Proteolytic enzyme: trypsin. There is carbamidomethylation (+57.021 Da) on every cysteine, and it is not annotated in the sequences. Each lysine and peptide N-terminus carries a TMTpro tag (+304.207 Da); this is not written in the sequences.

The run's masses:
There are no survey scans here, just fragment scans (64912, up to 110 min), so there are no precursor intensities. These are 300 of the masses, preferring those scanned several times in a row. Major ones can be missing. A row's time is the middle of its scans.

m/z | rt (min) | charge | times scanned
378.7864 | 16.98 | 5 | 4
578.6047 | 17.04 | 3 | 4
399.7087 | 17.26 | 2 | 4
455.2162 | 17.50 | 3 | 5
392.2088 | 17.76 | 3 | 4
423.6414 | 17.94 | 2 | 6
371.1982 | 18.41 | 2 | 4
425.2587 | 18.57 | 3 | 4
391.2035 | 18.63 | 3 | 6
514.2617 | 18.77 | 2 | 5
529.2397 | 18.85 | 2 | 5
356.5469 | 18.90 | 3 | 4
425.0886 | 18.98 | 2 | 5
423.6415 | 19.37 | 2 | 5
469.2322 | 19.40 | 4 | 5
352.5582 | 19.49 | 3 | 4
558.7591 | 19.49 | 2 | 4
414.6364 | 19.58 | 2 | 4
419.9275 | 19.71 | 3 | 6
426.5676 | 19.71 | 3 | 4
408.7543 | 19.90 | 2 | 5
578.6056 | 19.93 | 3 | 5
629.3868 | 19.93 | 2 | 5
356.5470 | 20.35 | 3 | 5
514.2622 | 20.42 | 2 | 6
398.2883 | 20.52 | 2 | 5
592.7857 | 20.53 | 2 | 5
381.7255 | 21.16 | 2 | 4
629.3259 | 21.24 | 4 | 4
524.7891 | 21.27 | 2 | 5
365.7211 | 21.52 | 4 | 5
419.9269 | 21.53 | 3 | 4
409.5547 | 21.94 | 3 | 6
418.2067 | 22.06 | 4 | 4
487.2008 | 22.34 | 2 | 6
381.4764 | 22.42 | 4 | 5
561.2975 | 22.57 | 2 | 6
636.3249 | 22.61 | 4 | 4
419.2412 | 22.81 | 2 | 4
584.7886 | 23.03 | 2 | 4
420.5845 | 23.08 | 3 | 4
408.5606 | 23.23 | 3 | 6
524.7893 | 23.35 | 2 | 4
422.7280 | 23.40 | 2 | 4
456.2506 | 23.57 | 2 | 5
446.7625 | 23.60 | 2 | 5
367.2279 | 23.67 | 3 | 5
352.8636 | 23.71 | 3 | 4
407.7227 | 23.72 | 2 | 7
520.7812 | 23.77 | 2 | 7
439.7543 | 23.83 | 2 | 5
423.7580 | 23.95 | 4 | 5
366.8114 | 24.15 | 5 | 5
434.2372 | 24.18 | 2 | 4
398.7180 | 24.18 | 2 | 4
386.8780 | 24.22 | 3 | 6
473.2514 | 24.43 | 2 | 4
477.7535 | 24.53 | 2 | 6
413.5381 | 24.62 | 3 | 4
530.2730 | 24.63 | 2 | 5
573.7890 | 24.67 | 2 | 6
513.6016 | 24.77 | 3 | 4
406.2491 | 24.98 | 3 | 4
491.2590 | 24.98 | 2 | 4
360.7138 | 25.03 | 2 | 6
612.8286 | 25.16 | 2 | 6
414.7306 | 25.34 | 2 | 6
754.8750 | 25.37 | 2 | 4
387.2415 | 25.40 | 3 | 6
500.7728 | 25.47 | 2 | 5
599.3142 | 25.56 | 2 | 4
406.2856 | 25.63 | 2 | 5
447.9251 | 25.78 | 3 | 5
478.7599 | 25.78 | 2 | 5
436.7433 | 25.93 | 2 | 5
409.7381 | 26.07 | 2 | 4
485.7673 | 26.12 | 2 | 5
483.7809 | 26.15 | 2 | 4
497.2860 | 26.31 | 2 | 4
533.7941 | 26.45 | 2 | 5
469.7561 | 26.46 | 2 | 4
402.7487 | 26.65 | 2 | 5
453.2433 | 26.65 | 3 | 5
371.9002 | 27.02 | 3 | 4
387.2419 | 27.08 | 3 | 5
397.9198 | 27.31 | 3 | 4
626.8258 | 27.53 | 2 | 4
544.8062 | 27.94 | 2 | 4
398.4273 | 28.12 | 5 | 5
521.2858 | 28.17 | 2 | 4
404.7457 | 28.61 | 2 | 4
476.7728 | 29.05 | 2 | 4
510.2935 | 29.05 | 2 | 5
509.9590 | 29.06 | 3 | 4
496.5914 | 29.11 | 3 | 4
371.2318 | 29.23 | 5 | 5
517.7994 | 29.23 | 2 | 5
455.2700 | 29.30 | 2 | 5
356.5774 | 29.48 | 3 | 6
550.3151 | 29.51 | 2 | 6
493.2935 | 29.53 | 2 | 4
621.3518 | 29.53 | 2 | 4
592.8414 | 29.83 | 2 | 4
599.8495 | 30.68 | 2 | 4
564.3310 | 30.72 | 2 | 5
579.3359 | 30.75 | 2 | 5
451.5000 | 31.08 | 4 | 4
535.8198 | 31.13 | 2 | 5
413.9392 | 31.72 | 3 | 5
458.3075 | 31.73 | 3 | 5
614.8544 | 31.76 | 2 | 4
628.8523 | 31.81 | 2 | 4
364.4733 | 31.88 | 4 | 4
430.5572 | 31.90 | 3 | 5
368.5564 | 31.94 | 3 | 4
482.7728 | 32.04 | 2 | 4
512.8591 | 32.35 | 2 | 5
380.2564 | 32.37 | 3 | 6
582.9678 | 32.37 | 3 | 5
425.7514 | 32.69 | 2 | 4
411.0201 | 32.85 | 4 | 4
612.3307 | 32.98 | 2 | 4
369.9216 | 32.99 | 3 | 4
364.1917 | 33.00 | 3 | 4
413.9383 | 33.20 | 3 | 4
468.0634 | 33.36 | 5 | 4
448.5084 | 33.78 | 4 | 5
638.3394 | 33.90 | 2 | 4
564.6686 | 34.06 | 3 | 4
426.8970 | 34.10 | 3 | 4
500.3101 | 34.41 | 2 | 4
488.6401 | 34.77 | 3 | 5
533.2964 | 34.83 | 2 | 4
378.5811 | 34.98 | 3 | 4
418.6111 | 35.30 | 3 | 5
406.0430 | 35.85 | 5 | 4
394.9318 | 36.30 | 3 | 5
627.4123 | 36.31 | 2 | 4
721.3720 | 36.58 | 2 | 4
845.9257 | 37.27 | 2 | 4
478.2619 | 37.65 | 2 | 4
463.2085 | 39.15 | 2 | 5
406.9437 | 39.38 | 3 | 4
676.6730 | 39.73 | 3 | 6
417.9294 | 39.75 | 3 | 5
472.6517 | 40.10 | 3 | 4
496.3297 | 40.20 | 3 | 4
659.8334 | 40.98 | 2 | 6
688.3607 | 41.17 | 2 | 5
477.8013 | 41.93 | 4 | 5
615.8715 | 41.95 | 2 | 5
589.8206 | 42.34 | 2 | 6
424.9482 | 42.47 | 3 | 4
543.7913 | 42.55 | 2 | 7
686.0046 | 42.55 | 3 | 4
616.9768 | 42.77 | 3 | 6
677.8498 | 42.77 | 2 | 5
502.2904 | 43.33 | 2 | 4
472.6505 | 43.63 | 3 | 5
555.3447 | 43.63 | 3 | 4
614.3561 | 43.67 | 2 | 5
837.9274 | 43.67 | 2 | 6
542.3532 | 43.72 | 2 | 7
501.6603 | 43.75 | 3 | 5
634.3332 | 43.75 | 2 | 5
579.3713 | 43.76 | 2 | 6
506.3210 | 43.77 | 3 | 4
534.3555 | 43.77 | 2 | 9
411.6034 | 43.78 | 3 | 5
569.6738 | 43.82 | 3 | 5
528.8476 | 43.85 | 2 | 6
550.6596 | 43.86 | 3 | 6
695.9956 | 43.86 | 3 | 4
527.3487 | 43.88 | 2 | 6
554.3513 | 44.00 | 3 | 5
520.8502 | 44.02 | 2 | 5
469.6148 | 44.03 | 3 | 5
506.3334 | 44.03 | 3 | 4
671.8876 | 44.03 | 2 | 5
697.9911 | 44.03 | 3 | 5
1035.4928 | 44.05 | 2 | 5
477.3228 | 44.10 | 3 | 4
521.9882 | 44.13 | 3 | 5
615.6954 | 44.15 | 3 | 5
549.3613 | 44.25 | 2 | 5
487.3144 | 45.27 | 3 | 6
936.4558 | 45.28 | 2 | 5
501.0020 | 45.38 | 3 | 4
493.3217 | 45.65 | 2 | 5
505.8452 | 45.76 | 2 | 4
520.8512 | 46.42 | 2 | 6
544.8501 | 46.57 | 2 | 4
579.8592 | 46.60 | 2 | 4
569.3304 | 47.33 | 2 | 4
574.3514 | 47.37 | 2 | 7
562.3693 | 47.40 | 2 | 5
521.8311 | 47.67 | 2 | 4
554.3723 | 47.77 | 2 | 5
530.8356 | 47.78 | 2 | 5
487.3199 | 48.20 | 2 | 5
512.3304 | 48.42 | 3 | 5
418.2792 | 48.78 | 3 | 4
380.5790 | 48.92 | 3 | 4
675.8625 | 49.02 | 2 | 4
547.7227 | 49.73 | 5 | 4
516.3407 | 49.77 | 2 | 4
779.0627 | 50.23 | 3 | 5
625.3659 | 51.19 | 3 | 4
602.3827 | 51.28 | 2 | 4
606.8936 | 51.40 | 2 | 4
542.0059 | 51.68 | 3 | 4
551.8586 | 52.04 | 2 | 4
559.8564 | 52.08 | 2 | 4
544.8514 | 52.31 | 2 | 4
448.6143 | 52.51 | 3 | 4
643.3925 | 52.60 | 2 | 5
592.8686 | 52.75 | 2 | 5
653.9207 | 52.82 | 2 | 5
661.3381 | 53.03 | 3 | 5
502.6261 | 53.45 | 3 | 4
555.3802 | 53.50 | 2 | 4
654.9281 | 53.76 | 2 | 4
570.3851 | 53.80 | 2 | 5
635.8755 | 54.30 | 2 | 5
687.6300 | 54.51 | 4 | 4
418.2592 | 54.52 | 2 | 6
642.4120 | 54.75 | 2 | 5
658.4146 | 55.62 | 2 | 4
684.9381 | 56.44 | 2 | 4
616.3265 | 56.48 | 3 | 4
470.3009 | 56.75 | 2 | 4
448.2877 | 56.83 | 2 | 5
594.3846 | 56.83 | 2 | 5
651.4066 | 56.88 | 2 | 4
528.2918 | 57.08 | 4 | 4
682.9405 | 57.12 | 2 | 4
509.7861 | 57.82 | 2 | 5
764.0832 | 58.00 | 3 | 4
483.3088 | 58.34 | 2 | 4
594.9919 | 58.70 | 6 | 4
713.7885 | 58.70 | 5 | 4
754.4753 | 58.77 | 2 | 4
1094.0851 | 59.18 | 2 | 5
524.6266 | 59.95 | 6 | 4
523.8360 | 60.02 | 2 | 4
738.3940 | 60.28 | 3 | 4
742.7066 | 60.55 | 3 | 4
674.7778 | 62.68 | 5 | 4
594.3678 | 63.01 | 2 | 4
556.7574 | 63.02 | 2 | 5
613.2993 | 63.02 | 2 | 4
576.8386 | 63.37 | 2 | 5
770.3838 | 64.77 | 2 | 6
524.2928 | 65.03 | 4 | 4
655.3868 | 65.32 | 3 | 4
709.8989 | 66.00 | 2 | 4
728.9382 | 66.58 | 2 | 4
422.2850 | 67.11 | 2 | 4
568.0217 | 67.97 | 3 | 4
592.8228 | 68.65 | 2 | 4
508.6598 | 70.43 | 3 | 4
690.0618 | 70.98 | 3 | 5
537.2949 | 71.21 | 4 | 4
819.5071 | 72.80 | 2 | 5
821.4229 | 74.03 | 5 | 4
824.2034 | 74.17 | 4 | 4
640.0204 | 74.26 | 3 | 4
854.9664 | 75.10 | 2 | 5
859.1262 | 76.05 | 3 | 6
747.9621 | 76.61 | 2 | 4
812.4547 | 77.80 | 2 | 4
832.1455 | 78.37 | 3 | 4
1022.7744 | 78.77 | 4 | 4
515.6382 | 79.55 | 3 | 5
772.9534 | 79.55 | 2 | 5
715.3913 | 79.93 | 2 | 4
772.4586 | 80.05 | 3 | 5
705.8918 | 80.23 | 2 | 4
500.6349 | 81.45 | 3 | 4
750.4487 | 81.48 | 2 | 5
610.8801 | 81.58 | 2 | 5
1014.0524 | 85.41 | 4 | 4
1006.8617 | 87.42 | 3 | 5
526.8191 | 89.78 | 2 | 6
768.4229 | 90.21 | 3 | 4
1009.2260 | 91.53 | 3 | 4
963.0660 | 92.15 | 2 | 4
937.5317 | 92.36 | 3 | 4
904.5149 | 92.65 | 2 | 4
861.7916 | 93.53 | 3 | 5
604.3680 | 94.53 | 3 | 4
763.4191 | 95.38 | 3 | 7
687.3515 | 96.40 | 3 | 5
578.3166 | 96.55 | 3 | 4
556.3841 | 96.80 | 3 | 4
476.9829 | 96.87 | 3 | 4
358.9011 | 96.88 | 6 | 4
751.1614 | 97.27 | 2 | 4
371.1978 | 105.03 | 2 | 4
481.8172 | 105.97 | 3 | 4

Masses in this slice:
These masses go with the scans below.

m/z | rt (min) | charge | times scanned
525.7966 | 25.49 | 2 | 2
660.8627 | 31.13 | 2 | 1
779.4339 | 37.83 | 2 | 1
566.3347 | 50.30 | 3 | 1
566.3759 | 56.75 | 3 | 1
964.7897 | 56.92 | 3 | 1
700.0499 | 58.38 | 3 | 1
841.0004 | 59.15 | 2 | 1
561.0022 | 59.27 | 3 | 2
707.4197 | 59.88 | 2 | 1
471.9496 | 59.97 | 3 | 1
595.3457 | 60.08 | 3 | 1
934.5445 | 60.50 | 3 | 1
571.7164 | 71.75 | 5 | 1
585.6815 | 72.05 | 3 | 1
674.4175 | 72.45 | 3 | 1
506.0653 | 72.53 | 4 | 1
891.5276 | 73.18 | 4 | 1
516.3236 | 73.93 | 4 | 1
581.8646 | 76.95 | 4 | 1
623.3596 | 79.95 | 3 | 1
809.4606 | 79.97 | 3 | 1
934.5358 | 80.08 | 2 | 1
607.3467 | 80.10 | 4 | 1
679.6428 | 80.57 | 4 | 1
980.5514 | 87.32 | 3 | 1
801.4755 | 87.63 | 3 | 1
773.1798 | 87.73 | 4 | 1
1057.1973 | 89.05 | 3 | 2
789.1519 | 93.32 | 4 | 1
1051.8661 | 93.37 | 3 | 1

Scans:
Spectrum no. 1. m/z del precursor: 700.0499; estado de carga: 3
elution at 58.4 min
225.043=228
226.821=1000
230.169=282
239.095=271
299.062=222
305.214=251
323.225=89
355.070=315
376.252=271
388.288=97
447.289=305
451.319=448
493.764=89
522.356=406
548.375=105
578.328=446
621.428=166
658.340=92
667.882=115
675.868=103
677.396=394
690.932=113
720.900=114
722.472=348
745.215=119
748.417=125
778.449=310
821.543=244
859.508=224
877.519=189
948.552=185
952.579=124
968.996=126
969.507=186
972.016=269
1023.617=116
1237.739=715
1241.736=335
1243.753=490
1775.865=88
Proposed sequence: no confident match
Part of the spectrum fits: AAMVTVAK, 2+, precursor 699.93. Ions: b2 at 447.289, y1 at 451.319, y2 at 522.356, b3 at 578.328, y3 at 621.428, b4 at 677.396, y4 at 722.472, b5 at 778.449, y5 at 821.543, b6 at 877.519, b7 at 948.552, y6 at 952.579, y7 at 1023.617

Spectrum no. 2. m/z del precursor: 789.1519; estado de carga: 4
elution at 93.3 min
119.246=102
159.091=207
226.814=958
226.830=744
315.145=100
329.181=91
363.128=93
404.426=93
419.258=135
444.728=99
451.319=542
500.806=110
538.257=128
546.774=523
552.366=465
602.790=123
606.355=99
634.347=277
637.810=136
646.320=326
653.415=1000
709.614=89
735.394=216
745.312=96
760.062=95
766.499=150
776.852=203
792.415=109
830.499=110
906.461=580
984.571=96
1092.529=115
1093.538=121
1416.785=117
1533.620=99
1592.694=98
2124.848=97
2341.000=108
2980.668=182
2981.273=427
Proposed sequence: NSQTGNWQAYDMIAEGVSMITTK
Estimated confidence: firm, 99%
Runners-up: none
Marked peaks: imm W at 159.091, WQ internal at 315.145, b1 at 419.258, y1 at 451.319, y2 at 552.366, a3 at 606.355, b3 at 634.347, y3 at 653.415, b4 at 735.394, y4 at 766.499, b5 at 792.415, b6 at 906.461, y6 at 984.571, b7 at 1092.529, b7 13C at 1093.538

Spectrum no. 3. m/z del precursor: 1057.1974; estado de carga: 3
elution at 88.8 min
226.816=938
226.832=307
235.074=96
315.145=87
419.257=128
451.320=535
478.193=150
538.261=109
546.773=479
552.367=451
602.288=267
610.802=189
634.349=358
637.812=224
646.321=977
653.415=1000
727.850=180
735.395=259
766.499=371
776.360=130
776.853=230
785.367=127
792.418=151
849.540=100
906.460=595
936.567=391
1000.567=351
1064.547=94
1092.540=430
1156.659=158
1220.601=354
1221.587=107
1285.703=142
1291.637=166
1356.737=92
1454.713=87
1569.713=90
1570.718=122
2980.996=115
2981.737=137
Compared with scan 2, the neutral mass is about 15.99 Da heavier. Shared peaks include scan 2's b4, b5, b6, b7, y1, y2, y3 and y4. Moved by the same mass: scan 2's y6 to 1000.567.
Proposed sequence: NSQTGNWQAYDMIAEGVSM[Oxidation]ITTK
Estimated confidence: firm, 99%
Runners-up: none
Marked peaks: SM[Oxidation] internal at 235.074, WQ internal at 315.145, b1 at 419.257, y1 at 451.320, QAYD internal at 478.193, y2 at 552.367, b3 at 634.349, y3 at 653.415, b4 at 735.395, y4 at 766.499, b5 at 792.418, y5-CH4SO at 849.540, b6 at 906.460, y6-CH4SO at 936.567, y6 at 1000.567, a7 at 1064.547, b7 at 1092.540, y8 at 1156.659, b8 at 1220.601, y9 at 1285.703, b9 at 1291.637, y10 at 1356.737, b11 at 1569.713, b11 13C at 1570.718

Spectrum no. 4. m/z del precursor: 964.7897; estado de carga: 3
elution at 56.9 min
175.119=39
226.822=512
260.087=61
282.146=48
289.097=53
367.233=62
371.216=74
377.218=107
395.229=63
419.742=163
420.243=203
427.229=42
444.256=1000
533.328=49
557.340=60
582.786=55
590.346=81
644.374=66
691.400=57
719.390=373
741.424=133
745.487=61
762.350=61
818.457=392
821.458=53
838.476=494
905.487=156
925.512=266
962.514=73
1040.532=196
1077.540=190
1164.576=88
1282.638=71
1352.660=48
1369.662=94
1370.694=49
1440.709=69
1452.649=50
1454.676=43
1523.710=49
Proposed sequence: DLGEVSGDSCQASNQDSPPSIPTAR
Estimated confidence: firm, 99%
Runners-up: none
Marked peaks: y1 at 175.119, SGD internal at 260.087, SPP internal at 282.146, CQ internal at 289.097, y7^2 at 371.216, PPSI internal at 395.229, y8^2 at 419.742, b1 at 420.243, y4-NH3 at 427.229, y4 at 444.256, b2 at 533.328, y5 at 557.340, b3 at 590.346, y6 at 644.374, b4 at 719.390, y7 at 741.424, b5 at 818.457, y8-NH3 at 821.458, y8 at 838.476, b6 at 905.487, y9 at 925.512, b7 at 962.514, y10 at 1040.532, b8 at 1077.540, b9 at 1164.576, y12 at 1282.638, y13-NH3 at 1352.660, y13 at 1369.662, y14 at 1440.709, b11 at 1452.649, b12 at 1523.710

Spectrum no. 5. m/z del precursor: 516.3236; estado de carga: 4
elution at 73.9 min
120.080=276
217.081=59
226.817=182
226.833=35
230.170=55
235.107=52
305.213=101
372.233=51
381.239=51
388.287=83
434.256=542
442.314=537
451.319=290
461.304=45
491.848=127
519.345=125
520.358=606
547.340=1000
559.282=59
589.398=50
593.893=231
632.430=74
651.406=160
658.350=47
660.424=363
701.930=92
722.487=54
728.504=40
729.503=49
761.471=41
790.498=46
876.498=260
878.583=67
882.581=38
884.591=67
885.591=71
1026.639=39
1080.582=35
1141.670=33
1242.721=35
Proposed sequence: ELITDFGVKK
Estimated confidence: firm, 99%
Runners-up: none
Marked peaks: imm F at 120.080, TD internal at 217.081, cleaved tag at 305.213, b1 at 434.256, y2^2 at 442.314, y1 at 451.319, y3^2 at 491.848, a2 at 519.345, y4^2 at 520.358, b2 at 547.340, GVK internal at 589.398, y5^2 at 593.893, a3 at 632.430, y6^2 at 651.406, b3 at 660.424, y7^2 at 701.930, b4 at 761.471, b5 at 876.498, b7 at 1080.582

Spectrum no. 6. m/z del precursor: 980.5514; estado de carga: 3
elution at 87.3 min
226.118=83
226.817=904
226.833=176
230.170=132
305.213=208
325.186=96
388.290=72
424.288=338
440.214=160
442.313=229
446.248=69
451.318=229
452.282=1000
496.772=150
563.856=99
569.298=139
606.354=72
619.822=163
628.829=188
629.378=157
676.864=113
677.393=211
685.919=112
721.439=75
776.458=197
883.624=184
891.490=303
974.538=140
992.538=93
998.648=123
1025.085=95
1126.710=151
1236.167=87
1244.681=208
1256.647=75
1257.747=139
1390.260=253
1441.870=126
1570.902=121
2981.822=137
Proposed sequence: FPGAVDTYTIEALMQDKK
Estimated confidence: firm, 99%
Runners-up: none
Marked peaks: PGA internal at 226.118, cleaved tag at 305.213, PGAV internal at 325.186, a1 at 424.288, PGAVD internal at 440.214, y2^2 at 442.313, y1 at 451.318, b1 at 452.282, y4^2 at 563.856, b3 at 606.354, y5^2 at 629.378, b4 at 677.393, y6^2 at 685.919, y7^2 at 721.439, b5 at 776.458, y2 at 883.624, b6 at 891.490, b7 at 992.538, y3 at 998.648, y12^2 at 1025.085, y4 at 1126.710, b17-H2O^2 at 1236.167, y17^2 at 1244.681, b9 at 1256.647, y5 at 1257.747, y7 at 1441.870, y8 at 1570.902

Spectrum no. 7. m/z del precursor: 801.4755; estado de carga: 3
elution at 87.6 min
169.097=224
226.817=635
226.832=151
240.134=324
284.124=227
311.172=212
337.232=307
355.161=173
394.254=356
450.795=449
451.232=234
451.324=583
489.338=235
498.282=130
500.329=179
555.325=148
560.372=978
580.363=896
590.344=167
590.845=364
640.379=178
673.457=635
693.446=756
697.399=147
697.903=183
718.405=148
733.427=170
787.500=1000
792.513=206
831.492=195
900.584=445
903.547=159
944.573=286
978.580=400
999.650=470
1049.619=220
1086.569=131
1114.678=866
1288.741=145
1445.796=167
Proposed sequence: ALAINLVDPAAAGT[Formyl]VIEK
Estimated confidence: good, 90%
Runners-up: none
Marked peaks: PA internal at 169.097, PAA internal at 240.134, DPA internal at 284.124, PAAA internal at 311.172, DPAA internal at 355.161, y1 at 451.324, b2 at 489.338, b3 at 560.372, y2 at 580.363, b4 at 673.457, y3 at 693.446, b5 at 787.500, y4 at 792.513, b6 at 900.584, y5-H2O at 903.547, y6 at 978.580, b7 at 999.650, y7 at 1049.619, b8 at 1114.678, y10 at 1288.741

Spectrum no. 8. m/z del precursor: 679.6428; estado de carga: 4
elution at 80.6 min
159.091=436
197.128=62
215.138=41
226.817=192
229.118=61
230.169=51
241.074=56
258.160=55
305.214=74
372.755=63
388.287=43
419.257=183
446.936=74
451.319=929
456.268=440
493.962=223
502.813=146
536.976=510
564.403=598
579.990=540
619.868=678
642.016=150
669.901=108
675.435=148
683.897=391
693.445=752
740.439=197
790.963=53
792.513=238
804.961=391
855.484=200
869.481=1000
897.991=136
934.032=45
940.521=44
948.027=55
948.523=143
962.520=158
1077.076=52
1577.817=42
Proposed sequence: LAVRPYPHQLEEWVELK
Estimated confidence: firm, 99%
Runners-up: none
Marked peaks: imm W at 159.091, VE internal at 229.118, cleaved tag at 305.214, b4^2 at 372.755, y1 at 451.319, b9^3 at 456.268, b10^3 at 493.962, b6^2 at 502.813, b11^3 at 536.976, y2 at 564.403, b12^3 at 579.990, b8^2 at 619.868, b13^3 at 642.016, y3-H2O at 675.435, b9^2 at 683.897, y3 at 693.445, b10^2 at 740.439, y4 at 792.513, b11^2 at 804.961, b12^2 at 869.481, b13^2 at 962.520

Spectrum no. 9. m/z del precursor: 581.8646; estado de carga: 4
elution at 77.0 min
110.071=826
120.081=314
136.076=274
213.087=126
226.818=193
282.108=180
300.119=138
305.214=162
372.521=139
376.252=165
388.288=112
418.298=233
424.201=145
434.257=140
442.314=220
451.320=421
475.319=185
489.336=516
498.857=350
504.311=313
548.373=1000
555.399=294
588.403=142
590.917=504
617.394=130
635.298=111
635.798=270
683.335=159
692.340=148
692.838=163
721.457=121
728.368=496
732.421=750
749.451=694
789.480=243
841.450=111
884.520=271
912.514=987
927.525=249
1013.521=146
Proposed sequence: AQLDPDSIALLKK
Estimated confidence: firm, 99%
Runners-up: none
Marked peaks: PDS-H2O internal at 282.108, PDS internal at 300.119, cleaved tag at 305.214, b1 at 376.252, y2^2 at 442.314, y1 at 451.320, y3^2 at 498.857, b2 at 504.311, y4^2 at 555.399, y5^2 at 590.917, b3 at 617.394, b4 at 732.421, b7-H2O at 1013.521

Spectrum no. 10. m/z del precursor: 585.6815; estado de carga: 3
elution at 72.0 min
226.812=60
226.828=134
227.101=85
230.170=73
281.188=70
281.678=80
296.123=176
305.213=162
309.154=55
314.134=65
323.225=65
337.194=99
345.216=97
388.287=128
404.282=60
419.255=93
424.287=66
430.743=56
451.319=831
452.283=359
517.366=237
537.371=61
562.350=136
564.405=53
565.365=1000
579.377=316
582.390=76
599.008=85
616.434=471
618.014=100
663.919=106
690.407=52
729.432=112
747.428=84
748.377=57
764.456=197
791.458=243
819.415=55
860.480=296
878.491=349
Proposed sequence: FLPESIGQQK
Estimated confidence: firm, 99%
Runners-up: none
Marked peaks: PE internal at 227.101, y2-NH3^2 at 281.678, PES-H2O internal at 296.123, cleaved tag at 305.213, PES internal at 314.134, a1 at 424.287, y1 at 451.319, b1 at 452.283, a2 at 537.371, y2-NH3 at 562.350, b2 at 565.365, y2 at 579.377, y3-NH3 at 690.407, y4-NH3 at 747.428, y4 at 764.456, b4 at 791.458, b5-H2O at 860.480, b5 at 878.491

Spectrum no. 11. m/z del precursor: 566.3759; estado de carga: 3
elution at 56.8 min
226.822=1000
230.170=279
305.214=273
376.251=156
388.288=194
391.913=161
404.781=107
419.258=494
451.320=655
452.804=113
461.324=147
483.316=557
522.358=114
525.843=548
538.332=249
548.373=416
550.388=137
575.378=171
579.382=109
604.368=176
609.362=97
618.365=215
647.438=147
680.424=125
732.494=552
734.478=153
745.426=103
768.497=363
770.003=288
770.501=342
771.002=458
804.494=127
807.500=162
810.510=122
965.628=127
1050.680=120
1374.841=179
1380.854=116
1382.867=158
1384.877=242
Proposed sequence: AKLEVPK
Estimated confidence: firm, 99%
Runners-up: none
Marked peaks: cleaved tag at 305.214, b1 at 376.251, b2^2 at 404.781, y1 at 451.320, b3-NH3^2 at 452.804, b3^2 at 461.324, b4^2 at 525.843, y2 at 548.373, b5^2 at 575.378, y3 at 647.438, b4 at 1050.680

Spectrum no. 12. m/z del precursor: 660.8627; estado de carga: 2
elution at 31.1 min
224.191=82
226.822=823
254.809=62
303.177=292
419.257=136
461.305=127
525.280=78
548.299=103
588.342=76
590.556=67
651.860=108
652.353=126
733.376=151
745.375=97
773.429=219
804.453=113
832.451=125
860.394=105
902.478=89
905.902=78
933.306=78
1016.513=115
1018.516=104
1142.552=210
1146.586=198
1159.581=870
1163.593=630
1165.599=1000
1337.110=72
Proposed sequence: NEQGVTVNR
Estimated confidence: firm, 99%
Runners-up: none
Marked peaks: b1 at 419.257, b2 at 548.299, y5 at 588.342, parent-H2O^2 at 651.860, parent-NH3^2 at 652.353, b4 at 733.376, y7 at 773.429, a5 at 804.453, b5 at 832.451, y8 at 902.478, b8 at 1146.586

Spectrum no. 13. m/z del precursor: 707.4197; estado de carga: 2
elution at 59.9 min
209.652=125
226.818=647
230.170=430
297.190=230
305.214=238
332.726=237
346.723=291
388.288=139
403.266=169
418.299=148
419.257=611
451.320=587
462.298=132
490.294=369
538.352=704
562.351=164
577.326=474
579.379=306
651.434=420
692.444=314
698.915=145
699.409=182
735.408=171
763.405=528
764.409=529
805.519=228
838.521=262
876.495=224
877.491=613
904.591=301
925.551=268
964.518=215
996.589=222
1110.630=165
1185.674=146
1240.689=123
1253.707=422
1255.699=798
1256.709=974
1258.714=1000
Proposed sequence: NASWISK
Estimated confidence: firm, 99%
Runners-up: none
Marked peaks: cleaved tag at 305.214, b1 at 419.257, y1 at 451.320, a2 at 462.298, b2 at 490.294, y2 at 538.352, b3 at 577.326, y3 at 651.434, a4 at 735.408, b4 at 763.405, b5 at 876.495

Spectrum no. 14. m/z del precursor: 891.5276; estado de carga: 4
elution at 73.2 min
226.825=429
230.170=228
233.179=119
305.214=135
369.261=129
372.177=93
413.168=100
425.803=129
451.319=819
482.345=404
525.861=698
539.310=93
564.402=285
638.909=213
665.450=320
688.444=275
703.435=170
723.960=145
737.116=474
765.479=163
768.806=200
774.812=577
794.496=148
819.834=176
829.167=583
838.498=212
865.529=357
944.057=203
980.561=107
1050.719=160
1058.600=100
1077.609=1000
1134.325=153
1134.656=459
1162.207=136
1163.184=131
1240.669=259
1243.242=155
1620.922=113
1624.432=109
Proposed sequence: KLLSPEVANDKTLYPDAETIK selected as M+1
Estimated confidence: firm, 99%
Runners-up: none
Marked peaks: cleaved tag at 305.214, b1^2 at 369.261, PDAE internal at 413.168, b2^2 at 425.803, y1 at 451.319, b3^2 at 482.345, b4^2 at 525.861, y7^2 at 539.310, y2 at 564.402, b6^2 at 638.909, y3 at 665.450, b7^2 at 688.444, b11^3 at 703.435, b8^2 at 723.960, b12^3 at 737.116, b13^3 at 774.812, y4 at 794.496, b14^3 at 829.167, b10^2 at 838.498, y5 at 865.529, y11^2 at 944.057, y6 at 980.561, b4 at 1050.719, y13^2 at 1058.600, y7 at 1077.609, y8 at 1240.669, b14^2 at 1243.242

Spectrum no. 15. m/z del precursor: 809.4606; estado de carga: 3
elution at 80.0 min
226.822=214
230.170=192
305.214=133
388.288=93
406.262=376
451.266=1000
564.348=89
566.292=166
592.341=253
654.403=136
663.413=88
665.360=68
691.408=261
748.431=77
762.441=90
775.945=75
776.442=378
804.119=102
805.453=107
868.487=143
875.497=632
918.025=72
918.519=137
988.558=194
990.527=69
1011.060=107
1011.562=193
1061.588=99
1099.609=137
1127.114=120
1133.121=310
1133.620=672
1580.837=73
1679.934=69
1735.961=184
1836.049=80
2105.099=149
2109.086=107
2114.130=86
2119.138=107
Proposed sequence: TWVGGANEKPLVDYLR
Estimated confidence: firm, 99%
Runners-up: none
Marked peaks: cleaved tag at 305.214, b1 at 406.262, y3 at 451.266, a2 at 564.348, y4 at 566.292, b2 at 592.341, y8^2 at 654.403, a3 at 663.413, y5 at 665.360, b3 at 691.408, b4 at 748.431, y10^2 at 775.945, b9^2 at 776.442, b5 at 805.453, y13^2 at 868.487, y7 at 875.497, y14^2 at 918.025, y14^2 13C at 918.519, b13^2 at 988.558, b7 at 990.527, y15^2 at 1011.060, y15^2 13C at 1011.562, y13 at 1735.961

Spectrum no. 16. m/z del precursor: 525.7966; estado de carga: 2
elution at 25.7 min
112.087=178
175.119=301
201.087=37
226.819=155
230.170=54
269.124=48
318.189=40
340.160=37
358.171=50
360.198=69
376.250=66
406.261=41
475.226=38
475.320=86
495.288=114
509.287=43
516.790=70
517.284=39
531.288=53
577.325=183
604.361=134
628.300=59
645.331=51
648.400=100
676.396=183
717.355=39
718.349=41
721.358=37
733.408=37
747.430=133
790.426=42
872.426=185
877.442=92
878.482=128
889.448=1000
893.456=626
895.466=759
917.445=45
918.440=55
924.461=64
Proposed sequence: TNGVAER
Estimated confidence: firm, 99%
Runners-up: none
Marked peaks: imm R-NH3 at 112.087, y1 at 175.119, y3-NH3 at 358.171, b1 at 406.261, parent-H2O^2 at 516.790, parent-NH3^2 at 517.284, y5 at 531.288, b3 at 577.325, y6-NH3 at 628.300, y6 at 645.331, a4 at 648.400, b4 at 676.396, b5 at 747.430

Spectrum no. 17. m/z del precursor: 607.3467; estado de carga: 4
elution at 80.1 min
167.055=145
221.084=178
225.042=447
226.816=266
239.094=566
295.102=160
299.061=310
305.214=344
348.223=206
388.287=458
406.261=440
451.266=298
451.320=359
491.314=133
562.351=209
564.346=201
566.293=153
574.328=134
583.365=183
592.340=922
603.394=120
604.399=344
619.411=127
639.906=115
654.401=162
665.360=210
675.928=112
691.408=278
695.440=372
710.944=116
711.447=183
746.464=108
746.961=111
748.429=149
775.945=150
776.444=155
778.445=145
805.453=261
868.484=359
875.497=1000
Same neutral mass as scan 15, at another charge and at about the same time. The peaks in common include that scan's b9^2, y3, y4, y5, y7, y8^2, y10^2 and y13^2.
Proposed sequence: TWVGGANEKPLVDYLR
Estimated confidence: firm, 99%
Runners-up: none
Marked peaks: cleaved tag at 305.214, b1 at 406.261, y3 at 451.266, EK internal at 562.351, a2 at 564.346, y4 at 566.293, b2-H2O at 574.328, b2 at 592.340, y8^2 at 654.401, y5 at 665.360, b3 at 691.408, b4 at 748.429, y10^2 at 775.945, b9^2 at 776.444, y6 at 778.445, b5 at 805.453, y13^2 at 868.484, y7 at 875.497

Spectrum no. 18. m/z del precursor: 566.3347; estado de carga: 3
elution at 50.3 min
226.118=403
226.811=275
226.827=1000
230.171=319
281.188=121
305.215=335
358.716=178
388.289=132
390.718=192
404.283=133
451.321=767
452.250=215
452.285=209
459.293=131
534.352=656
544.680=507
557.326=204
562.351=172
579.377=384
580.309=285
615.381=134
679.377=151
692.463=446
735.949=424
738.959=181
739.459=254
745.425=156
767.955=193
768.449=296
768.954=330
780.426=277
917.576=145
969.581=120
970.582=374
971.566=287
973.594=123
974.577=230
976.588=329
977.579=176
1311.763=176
Proposed sequence: M[Oxidation]QVTPQIQK
Estimated confidence: firm, 99%
Runners-up: none
Marked peaks: cleaved tag at 305.215, y1 at 451.321, b1 at 452.250, y5^2 at 459.293, y2-NH3 at 562.351, y2 at 579.377, b2 at 580.309, b3-CH4SO at 615.381, b3 at 679.377, y3 at 692.463, b4 at 780.426, y5 at 917.576

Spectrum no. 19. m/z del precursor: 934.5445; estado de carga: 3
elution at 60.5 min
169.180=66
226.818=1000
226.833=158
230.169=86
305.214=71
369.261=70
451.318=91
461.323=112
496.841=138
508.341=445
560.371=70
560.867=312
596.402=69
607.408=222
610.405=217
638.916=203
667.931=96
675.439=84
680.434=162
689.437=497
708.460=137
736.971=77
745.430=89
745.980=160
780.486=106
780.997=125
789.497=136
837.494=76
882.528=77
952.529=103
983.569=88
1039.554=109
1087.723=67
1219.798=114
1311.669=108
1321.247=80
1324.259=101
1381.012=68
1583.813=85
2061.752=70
Proposed sequence: KAIAQVGTISANSDETVGK
Estimated confidence: firm, 99%
Runners-up: none
Marked peaks: cleaved tag at 305.214, b1^2 at 369.261, y1 at 451.318, b3^2 at 461.323, b4^2 at 496.841, y2 at 508.341, b5^2 at 560.867, y3 at 607.408, b6^2 at 610.405, b7^2 at 638.916, b8-H2O^2 at 680.434, b8^2 at 689.437, y4 at 708.460, b9-H2O^2 at 736.971, b9^2 at 745.980, b10-H2O^2 at 780.486, b10^2 at 789.497, y5 at 837.494, y6 at 952.529, y7 at 1039.554, b6 at 1219.798, y10 at 1311.669

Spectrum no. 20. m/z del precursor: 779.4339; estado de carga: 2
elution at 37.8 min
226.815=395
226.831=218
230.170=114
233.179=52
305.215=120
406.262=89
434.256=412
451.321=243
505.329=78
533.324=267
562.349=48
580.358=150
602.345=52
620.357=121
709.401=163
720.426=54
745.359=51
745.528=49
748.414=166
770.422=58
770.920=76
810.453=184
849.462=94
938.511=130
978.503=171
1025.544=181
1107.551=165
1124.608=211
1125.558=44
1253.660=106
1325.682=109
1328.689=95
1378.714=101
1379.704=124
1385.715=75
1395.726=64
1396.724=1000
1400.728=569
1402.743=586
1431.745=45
Proposed sequence: EVSQTEEK
Estimated confidence: firm, 99%
Runners-up: none
Marked peaks: cleaved tag at 305.215, a1 at 406.262, b1 at 434.256, y1 at 451.321, a2 at 505.329, b2 at 533.324, y2-H2O at 562.349, y2 at 580.358, b3-H2O at 602.345, b3 at 620.357, y3 at 709.401, b4 at 748.414, parent-H2O^2 at 770.422, parent-NH3^2 at 770.920, y4 at 810.453, b5 at 849.462, y5 at 938.511, b6 at 978.503, y6 at 1025.544, b7 at 1107.551, y7 at 1124.608

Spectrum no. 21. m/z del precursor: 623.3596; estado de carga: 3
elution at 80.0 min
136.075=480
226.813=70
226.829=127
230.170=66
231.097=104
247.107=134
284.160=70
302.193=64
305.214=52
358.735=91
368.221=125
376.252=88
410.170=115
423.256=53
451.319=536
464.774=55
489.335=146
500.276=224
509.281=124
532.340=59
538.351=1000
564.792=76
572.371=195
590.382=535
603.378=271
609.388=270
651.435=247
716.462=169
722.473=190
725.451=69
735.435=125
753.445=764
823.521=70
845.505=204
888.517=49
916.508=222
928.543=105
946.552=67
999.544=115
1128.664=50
Proposed sequence: ALTYYTEALSK
Estimated confidence: firm, 99%
Runners-up: none
Marked peaks: imm Y at 136.075, TE internal at 231.097, cleaved tag at 305.214, b1 at 376.252, y1 at 451.319, b2 at 489.335, y2 at 538.351, b3-H2O at 572.371, b3 at 590.382, y3 at 651.435, y4 at 722.473, a4 at 725.451, b4-H2O at 735.435, b4 at 753.445, a5 at 888.517, b5 at 916.508, b6-H2O at 999.544
Looks chimeric with: INALETVTIASK, 3+, precursor 623.38. Ions: b2 at 532.340, b3 at 603.378, y3 at 609.388, b4 at 716.462, y5 at 823.521, b5 at 845.505, b6 at 946.552

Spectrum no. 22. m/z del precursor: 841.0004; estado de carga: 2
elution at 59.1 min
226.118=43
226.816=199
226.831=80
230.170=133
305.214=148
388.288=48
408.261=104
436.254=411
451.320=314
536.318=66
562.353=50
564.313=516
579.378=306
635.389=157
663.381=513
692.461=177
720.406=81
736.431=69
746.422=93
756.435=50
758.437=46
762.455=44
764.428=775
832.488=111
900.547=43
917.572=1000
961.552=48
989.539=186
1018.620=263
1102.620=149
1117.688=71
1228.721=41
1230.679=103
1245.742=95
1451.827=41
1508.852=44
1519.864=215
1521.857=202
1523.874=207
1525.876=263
Compared with scan 18, this peptide measures about 16.00 Da lighter. Recurring here: that scan's y1, y2, y3 and y5. Moved by the same mass: scan 18's b1 to 436.254, b2 to 564.313, b3 to 663.381, b4 to 764.428.
Proposed sequence: MQVTPQIQK
Estimated confidence: firm, 99%
Runners-up: none
Marked peaks: PQ internal at 226.118, cleaved tag at 305.214, a1 at 408.261, b1 at 436.254, y1 at 451.320, a2 at 536.318, y2-NH3 at 562.353, b2 at 564.313, y2 at 579.378, a3 at 635.389, b3 at 663.381, y3 at 692.461, a4 at 736.431, b4-H2O at 746.422, b4 at 764.428, parent-NH3^2 at 832.488, y5-NH3 at 900.547, y5 at 917.572, b6 at 989.539, y6 at 1018.620, b7 at 1102.620, y7 at 1117.688, y8-NH3 at 1228.721, b8 at 1230.679, y8 at 1245.742

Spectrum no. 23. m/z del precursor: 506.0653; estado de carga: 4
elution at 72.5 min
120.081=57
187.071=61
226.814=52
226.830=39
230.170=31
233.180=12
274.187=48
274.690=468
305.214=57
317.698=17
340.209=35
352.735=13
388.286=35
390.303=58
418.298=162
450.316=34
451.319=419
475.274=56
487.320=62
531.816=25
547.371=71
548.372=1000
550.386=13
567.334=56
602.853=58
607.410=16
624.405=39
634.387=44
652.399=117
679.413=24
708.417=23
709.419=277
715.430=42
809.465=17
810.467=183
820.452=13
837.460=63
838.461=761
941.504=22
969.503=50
Proposed sequence: APLEPHIAALPGVK
Estimated confidence: firm, 99%
Runners-up: none
Marked peaks: cleaved tag at 305.214, y4^2 at 352.735, y1 at 451.319, b6^2 at 475.274, b7^2 at 531.816, y2 at 550.386, b8^2 at 567.334, b9^2 at 602.853, y3 at 607.410, b4 at 715.430
Looks chimeric with: ISFGEMPK, 3+, precursor 506.29. Ions: y2 at 548.372, b3 at 652.399, y3 at 679.413, b4 at 709.419, b5 at 838.461, b6 at 969.503

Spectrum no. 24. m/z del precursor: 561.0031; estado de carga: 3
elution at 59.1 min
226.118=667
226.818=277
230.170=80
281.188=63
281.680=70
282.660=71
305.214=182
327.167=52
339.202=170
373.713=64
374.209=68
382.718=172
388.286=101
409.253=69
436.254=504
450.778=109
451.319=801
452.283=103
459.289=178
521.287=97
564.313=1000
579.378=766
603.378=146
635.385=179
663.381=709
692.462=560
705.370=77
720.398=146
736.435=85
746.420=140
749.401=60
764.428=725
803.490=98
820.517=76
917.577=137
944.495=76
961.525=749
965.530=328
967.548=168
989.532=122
Same neutral mass as scan 22, at another charge and at about the same time. Shared peaks include scan 22's b2, b3, b4, b6, y1, y2, y3 and y5.
Proposed sequence: MQVTPQIQK
Estimated confidence: firm, 99%
Runners-up: none
Marked peaks: PQ internal at 226.118, y2-NH3^2 at 281.680, cleaved tag at 305.214, TPQ internal at 327.167, PQI internal at 339.202, b1 at 436.254, y5-NH3^2 at 450.778, y1 at 451.319, y5^2 at 459.289, b2 at 564.313, y2 at 579.378, a3 at 635.385, b3 at 663.381, y3 at 692.462, a4 at 736.435, b4-H2O at 746.420, b4 at 764.428, y4-NH3 at 803.490, y4 at 820.517, y5 at 917.577, b6 at 989.532

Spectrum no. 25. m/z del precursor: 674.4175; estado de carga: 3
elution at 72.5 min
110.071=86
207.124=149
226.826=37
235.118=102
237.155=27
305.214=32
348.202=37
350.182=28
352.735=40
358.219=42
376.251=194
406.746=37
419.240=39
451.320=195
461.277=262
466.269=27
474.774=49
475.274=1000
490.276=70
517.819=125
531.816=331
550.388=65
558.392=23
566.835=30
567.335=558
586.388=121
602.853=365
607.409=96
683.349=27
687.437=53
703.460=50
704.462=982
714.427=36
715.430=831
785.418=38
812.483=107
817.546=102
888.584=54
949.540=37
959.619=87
The same neutral mass as scan 23, at another charge and at about the same time. Recurring here: scan 23's b6^2, b7^2, b8^2, b9^2, y1, y2, y3 and y4^2.
Proposed sequence: APLEPHIAALPGVK
Estimated confidence: firm, 99%
Runners-up: none
Marked peaks: imm H at 110.071, PH-CO internal at 207.124, PH internal at 235.118, cleaved tag at 305.214, PHI internal at 348.202, y4^2 at 352.735, b1 at 376.251, PHIA internal at 419.240, y1 at 451.320, b6-H2O^2 at 466.269, b6^2 at 475.274, PHIAA internal at 490.276, b7^2 at 531.816, y2 at 550.388, a3 at 558.392, b8^2 at 567.335, b3 at 586.388, b9^2 at 602.853, y3 at 607.409, y4-NH3 at 687.437, y4 at 704.462, b4 at 715.430, b5 at 812.483, y5 at 817.546, y6 at 888.584, b6 at 949.540, y7 at 959.619

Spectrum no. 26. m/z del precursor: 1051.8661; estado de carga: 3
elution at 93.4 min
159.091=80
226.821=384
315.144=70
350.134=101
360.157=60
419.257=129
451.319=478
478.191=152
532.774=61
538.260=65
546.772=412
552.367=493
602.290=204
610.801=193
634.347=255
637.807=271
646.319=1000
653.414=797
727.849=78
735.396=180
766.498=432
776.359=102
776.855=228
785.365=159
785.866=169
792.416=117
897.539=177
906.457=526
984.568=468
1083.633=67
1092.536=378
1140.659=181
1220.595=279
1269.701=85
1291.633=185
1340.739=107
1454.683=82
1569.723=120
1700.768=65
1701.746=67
Same neutral mass as scan 2, at another charge and at about the same time. The peaks in common include that scan's b5, b6, b7, y1, y2, y3, y4 and y6.
Proposed sequence: NSQTGNWQAYDMIAEGVSMITTK
Estimated confidence: firm, 99%
Runners-up: none
Marked peaks: imm W at 159.091, WQ internal at 315.144, AYD internal at 350.134, DMI internal at 360.157, b1 at 419.257, y1 at 451.319, QAYD internal at 478.191, y2 at 552.367, b3 at 634.347, y3 at 653.414, b4 at 735.396, y4 at 766.498, b5 at 792.416, y5 at 897.539, b6 at 906.457, y6 at 984.568, y7 at 1083.633, b7 at 1092.536, y8 at 1140.659, b8 at 1220.595, y9 at 1269.701, b9 at 1291.633, y10 at 1340.739, b10 at 1454.683, b11 at 1569.723, b12 at 1700.768

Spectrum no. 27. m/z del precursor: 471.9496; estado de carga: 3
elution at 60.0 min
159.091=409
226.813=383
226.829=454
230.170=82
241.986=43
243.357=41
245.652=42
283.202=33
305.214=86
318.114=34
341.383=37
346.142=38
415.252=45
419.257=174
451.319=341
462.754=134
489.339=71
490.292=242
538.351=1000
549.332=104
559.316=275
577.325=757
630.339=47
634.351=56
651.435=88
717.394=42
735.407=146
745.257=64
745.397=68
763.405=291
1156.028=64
Same neutral mass as scan 13, at another charge and at about the same time. Recurring here: scan 13's b1, b2, b3, b4, y1, y2 and y3.
Proposed sequence: NASWISK
Estimated confidence: firm, 99%
Runners-up: none
Marked peaks: imm W at 159.091, cleaved tag at 305.214, b1 at 419.257, y1 at 451.319, b2 at 490.292, y2 at 538.351, a3 at 549.332, b3-H2O at 559.316, b3 at 577.325, y3 at 651.435, a4 at 735.407, b4-H2O at 745.397, b4 at 763.405

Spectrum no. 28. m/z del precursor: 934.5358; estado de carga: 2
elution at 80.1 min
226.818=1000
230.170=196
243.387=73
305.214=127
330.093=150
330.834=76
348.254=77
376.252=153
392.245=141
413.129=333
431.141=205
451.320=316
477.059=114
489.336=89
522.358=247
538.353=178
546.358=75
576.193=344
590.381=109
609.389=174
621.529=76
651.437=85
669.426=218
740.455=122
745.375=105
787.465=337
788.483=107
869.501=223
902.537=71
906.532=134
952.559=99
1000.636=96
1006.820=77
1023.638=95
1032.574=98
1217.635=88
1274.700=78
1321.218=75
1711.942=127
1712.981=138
Same neutral mass as scan 21, at another charge and at about the same time. Shared peaks include scan 21's b1, b2, b3, y1, y2 and y3.
Proposed sequence: ALTYYTEALSK
Estimated confidence: firm, 99%
Runners-up: none
Marked peaks: cleaved tag at 305.214, a1 at 348.254, b1 at 376.252, y1 at 451.320, b2 at 489.336, y2 at 538.353, b3 at 590.381, y3 at 651.437, y6 at 952.559, b8 at 1217.635
Looks chimeric with: QIEILVYPTGK, 2+, precursor 935.07. Ions: b2 at 546.358, y3 at 609.389, b4 at 788.483, y5 at 869.501, b6 at 1000.636

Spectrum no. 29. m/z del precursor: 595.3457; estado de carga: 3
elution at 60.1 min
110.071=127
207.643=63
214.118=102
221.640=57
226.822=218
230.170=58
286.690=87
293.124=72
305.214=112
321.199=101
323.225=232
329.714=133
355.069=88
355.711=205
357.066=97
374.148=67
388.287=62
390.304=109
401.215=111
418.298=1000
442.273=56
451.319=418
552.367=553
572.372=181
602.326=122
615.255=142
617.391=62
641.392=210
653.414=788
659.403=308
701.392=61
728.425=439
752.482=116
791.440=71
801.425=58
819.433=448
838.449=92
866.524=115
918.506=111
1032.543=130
Proposed sequence: LPGSCVNVTTK
Estimated confidence: firm, 99%
Runners-up: none
Marked peaks: VN internal at 214.118, cleaved tag at 305.214, CVN internal at 374.148, a1 at 390.304, b1 at 418.298, y1 at 451.319, y2 at 552.367, b3 at 572.372, PGSCVN internal at 615.255, b4-H2O at 641.392, y3 at 653.414, b4 at 659.403, y4 at 752.482, a5 at 791.440, b5-H2O at 801.425, b5 at 819.433, y5 at 866.524, b6 at 918.506, b7 at 1032.543

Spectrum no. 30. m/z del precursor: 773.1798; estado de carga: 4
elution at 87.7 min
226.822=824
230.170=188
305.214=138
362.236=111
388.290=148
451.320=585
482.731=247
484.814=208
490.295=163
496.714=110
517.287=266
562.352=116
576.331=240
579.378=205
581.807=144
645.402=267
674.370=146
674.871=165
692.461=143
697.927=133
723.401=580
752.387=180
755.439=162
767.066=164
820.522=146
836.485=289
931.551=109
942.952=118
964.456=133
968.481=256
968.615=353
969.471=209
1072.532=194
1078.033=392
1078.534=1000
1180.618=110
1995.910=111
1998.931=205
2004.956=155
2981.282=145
Proposed sequence: AEAFLNTELTWDGIQQPLLGHK
Estimated confidence: good, 90%
Runners-up: none
Marked peaks: cleaved tag at 305.214, y1 at 451.320, y6^2 at 484.814, b3 at 576.331, y3 at 645.402, y10^2 at 697.927, b4 at 723.401, y11^2 at 755.439, b5 at 836.485, y6 at 968.615, b8 at 1180.618

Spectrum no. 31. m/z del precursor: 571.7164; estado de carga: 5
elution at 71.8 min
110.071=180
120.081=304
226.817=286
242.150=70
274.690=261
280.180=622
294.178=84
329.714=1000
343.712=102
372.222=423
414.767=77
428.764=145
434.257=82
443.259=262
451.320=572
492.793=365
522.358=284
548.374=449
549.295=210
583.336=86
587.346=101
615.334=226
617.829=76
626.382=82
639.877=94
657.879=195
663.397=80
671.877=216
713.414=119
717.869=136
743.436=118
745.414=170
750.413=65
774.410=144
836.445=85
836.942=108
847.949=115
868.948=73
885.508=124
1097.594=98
Proposed sequence: no reliable match

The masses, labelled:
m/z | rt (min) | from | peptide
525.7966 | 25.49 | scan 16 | TNGVAER
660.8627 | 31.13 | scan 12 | NEQGVTVNR
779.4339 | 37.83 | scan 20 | EVSQTEEK
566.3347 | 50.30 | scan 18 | M[Oxidation]QVTPQIQK
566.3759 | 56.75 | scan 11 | AKLEVPK
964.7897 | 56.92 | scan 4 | DLGEVSGDSCQASNQDSPPSIPTAR
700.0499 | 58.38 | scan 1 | unlabelled
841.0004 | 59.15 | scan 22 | MQVTPQIQK
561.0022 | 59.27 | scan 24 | MQVTPQIQK
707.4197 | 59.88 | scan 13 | NASWISK
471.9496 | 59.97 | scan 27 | NASWISK
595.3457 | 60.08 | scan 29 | LPGSCVNVTTK
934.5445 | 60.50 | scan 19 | KAIAQVGTISANSDETVGK
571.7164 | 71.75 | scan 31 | unlabelled
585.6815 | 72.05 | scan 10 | FLPESIGQQK
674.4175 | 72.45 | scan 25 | APLEPHIAALPGVK
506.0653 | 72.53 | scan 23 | APLEPHIAALPGVK
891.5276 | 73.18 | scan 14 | KLLSPEVANDKTLYPDAETIK selected as M+1
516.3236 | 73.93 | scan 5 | ELITDFGVKK
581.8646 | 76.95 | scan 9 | AQLDPDSIALLKK
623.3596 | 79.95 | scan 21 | ALTYYTEALSK
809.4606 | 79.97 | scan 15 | TWVGGANEKPLVDYLR
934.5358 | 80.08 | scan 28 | ALTYYTEALSK
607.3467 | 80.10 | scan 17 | TWVGGANEKPLVDYLR
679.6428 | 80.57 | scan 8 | LAVRPYPHQLEEWVELK
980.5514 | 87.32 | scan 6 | FPGAVDTYTIEALMQDKK
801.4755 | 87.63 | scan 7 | ALAINLVDPAAAGT[Formyl]VIEK
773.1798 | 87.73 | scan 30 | AEAFLNTELTWDGIQQPLLGHK
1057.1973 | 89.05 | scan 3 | NSQTGNWQAYDMIAEGVSM[Oxidation]ITTK
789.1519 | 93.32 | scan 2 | NSQTGNWQAYDMIAEGVSMITTK
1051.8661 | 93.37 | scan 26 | NSQTGNWQAYDMIAEGVSMITTK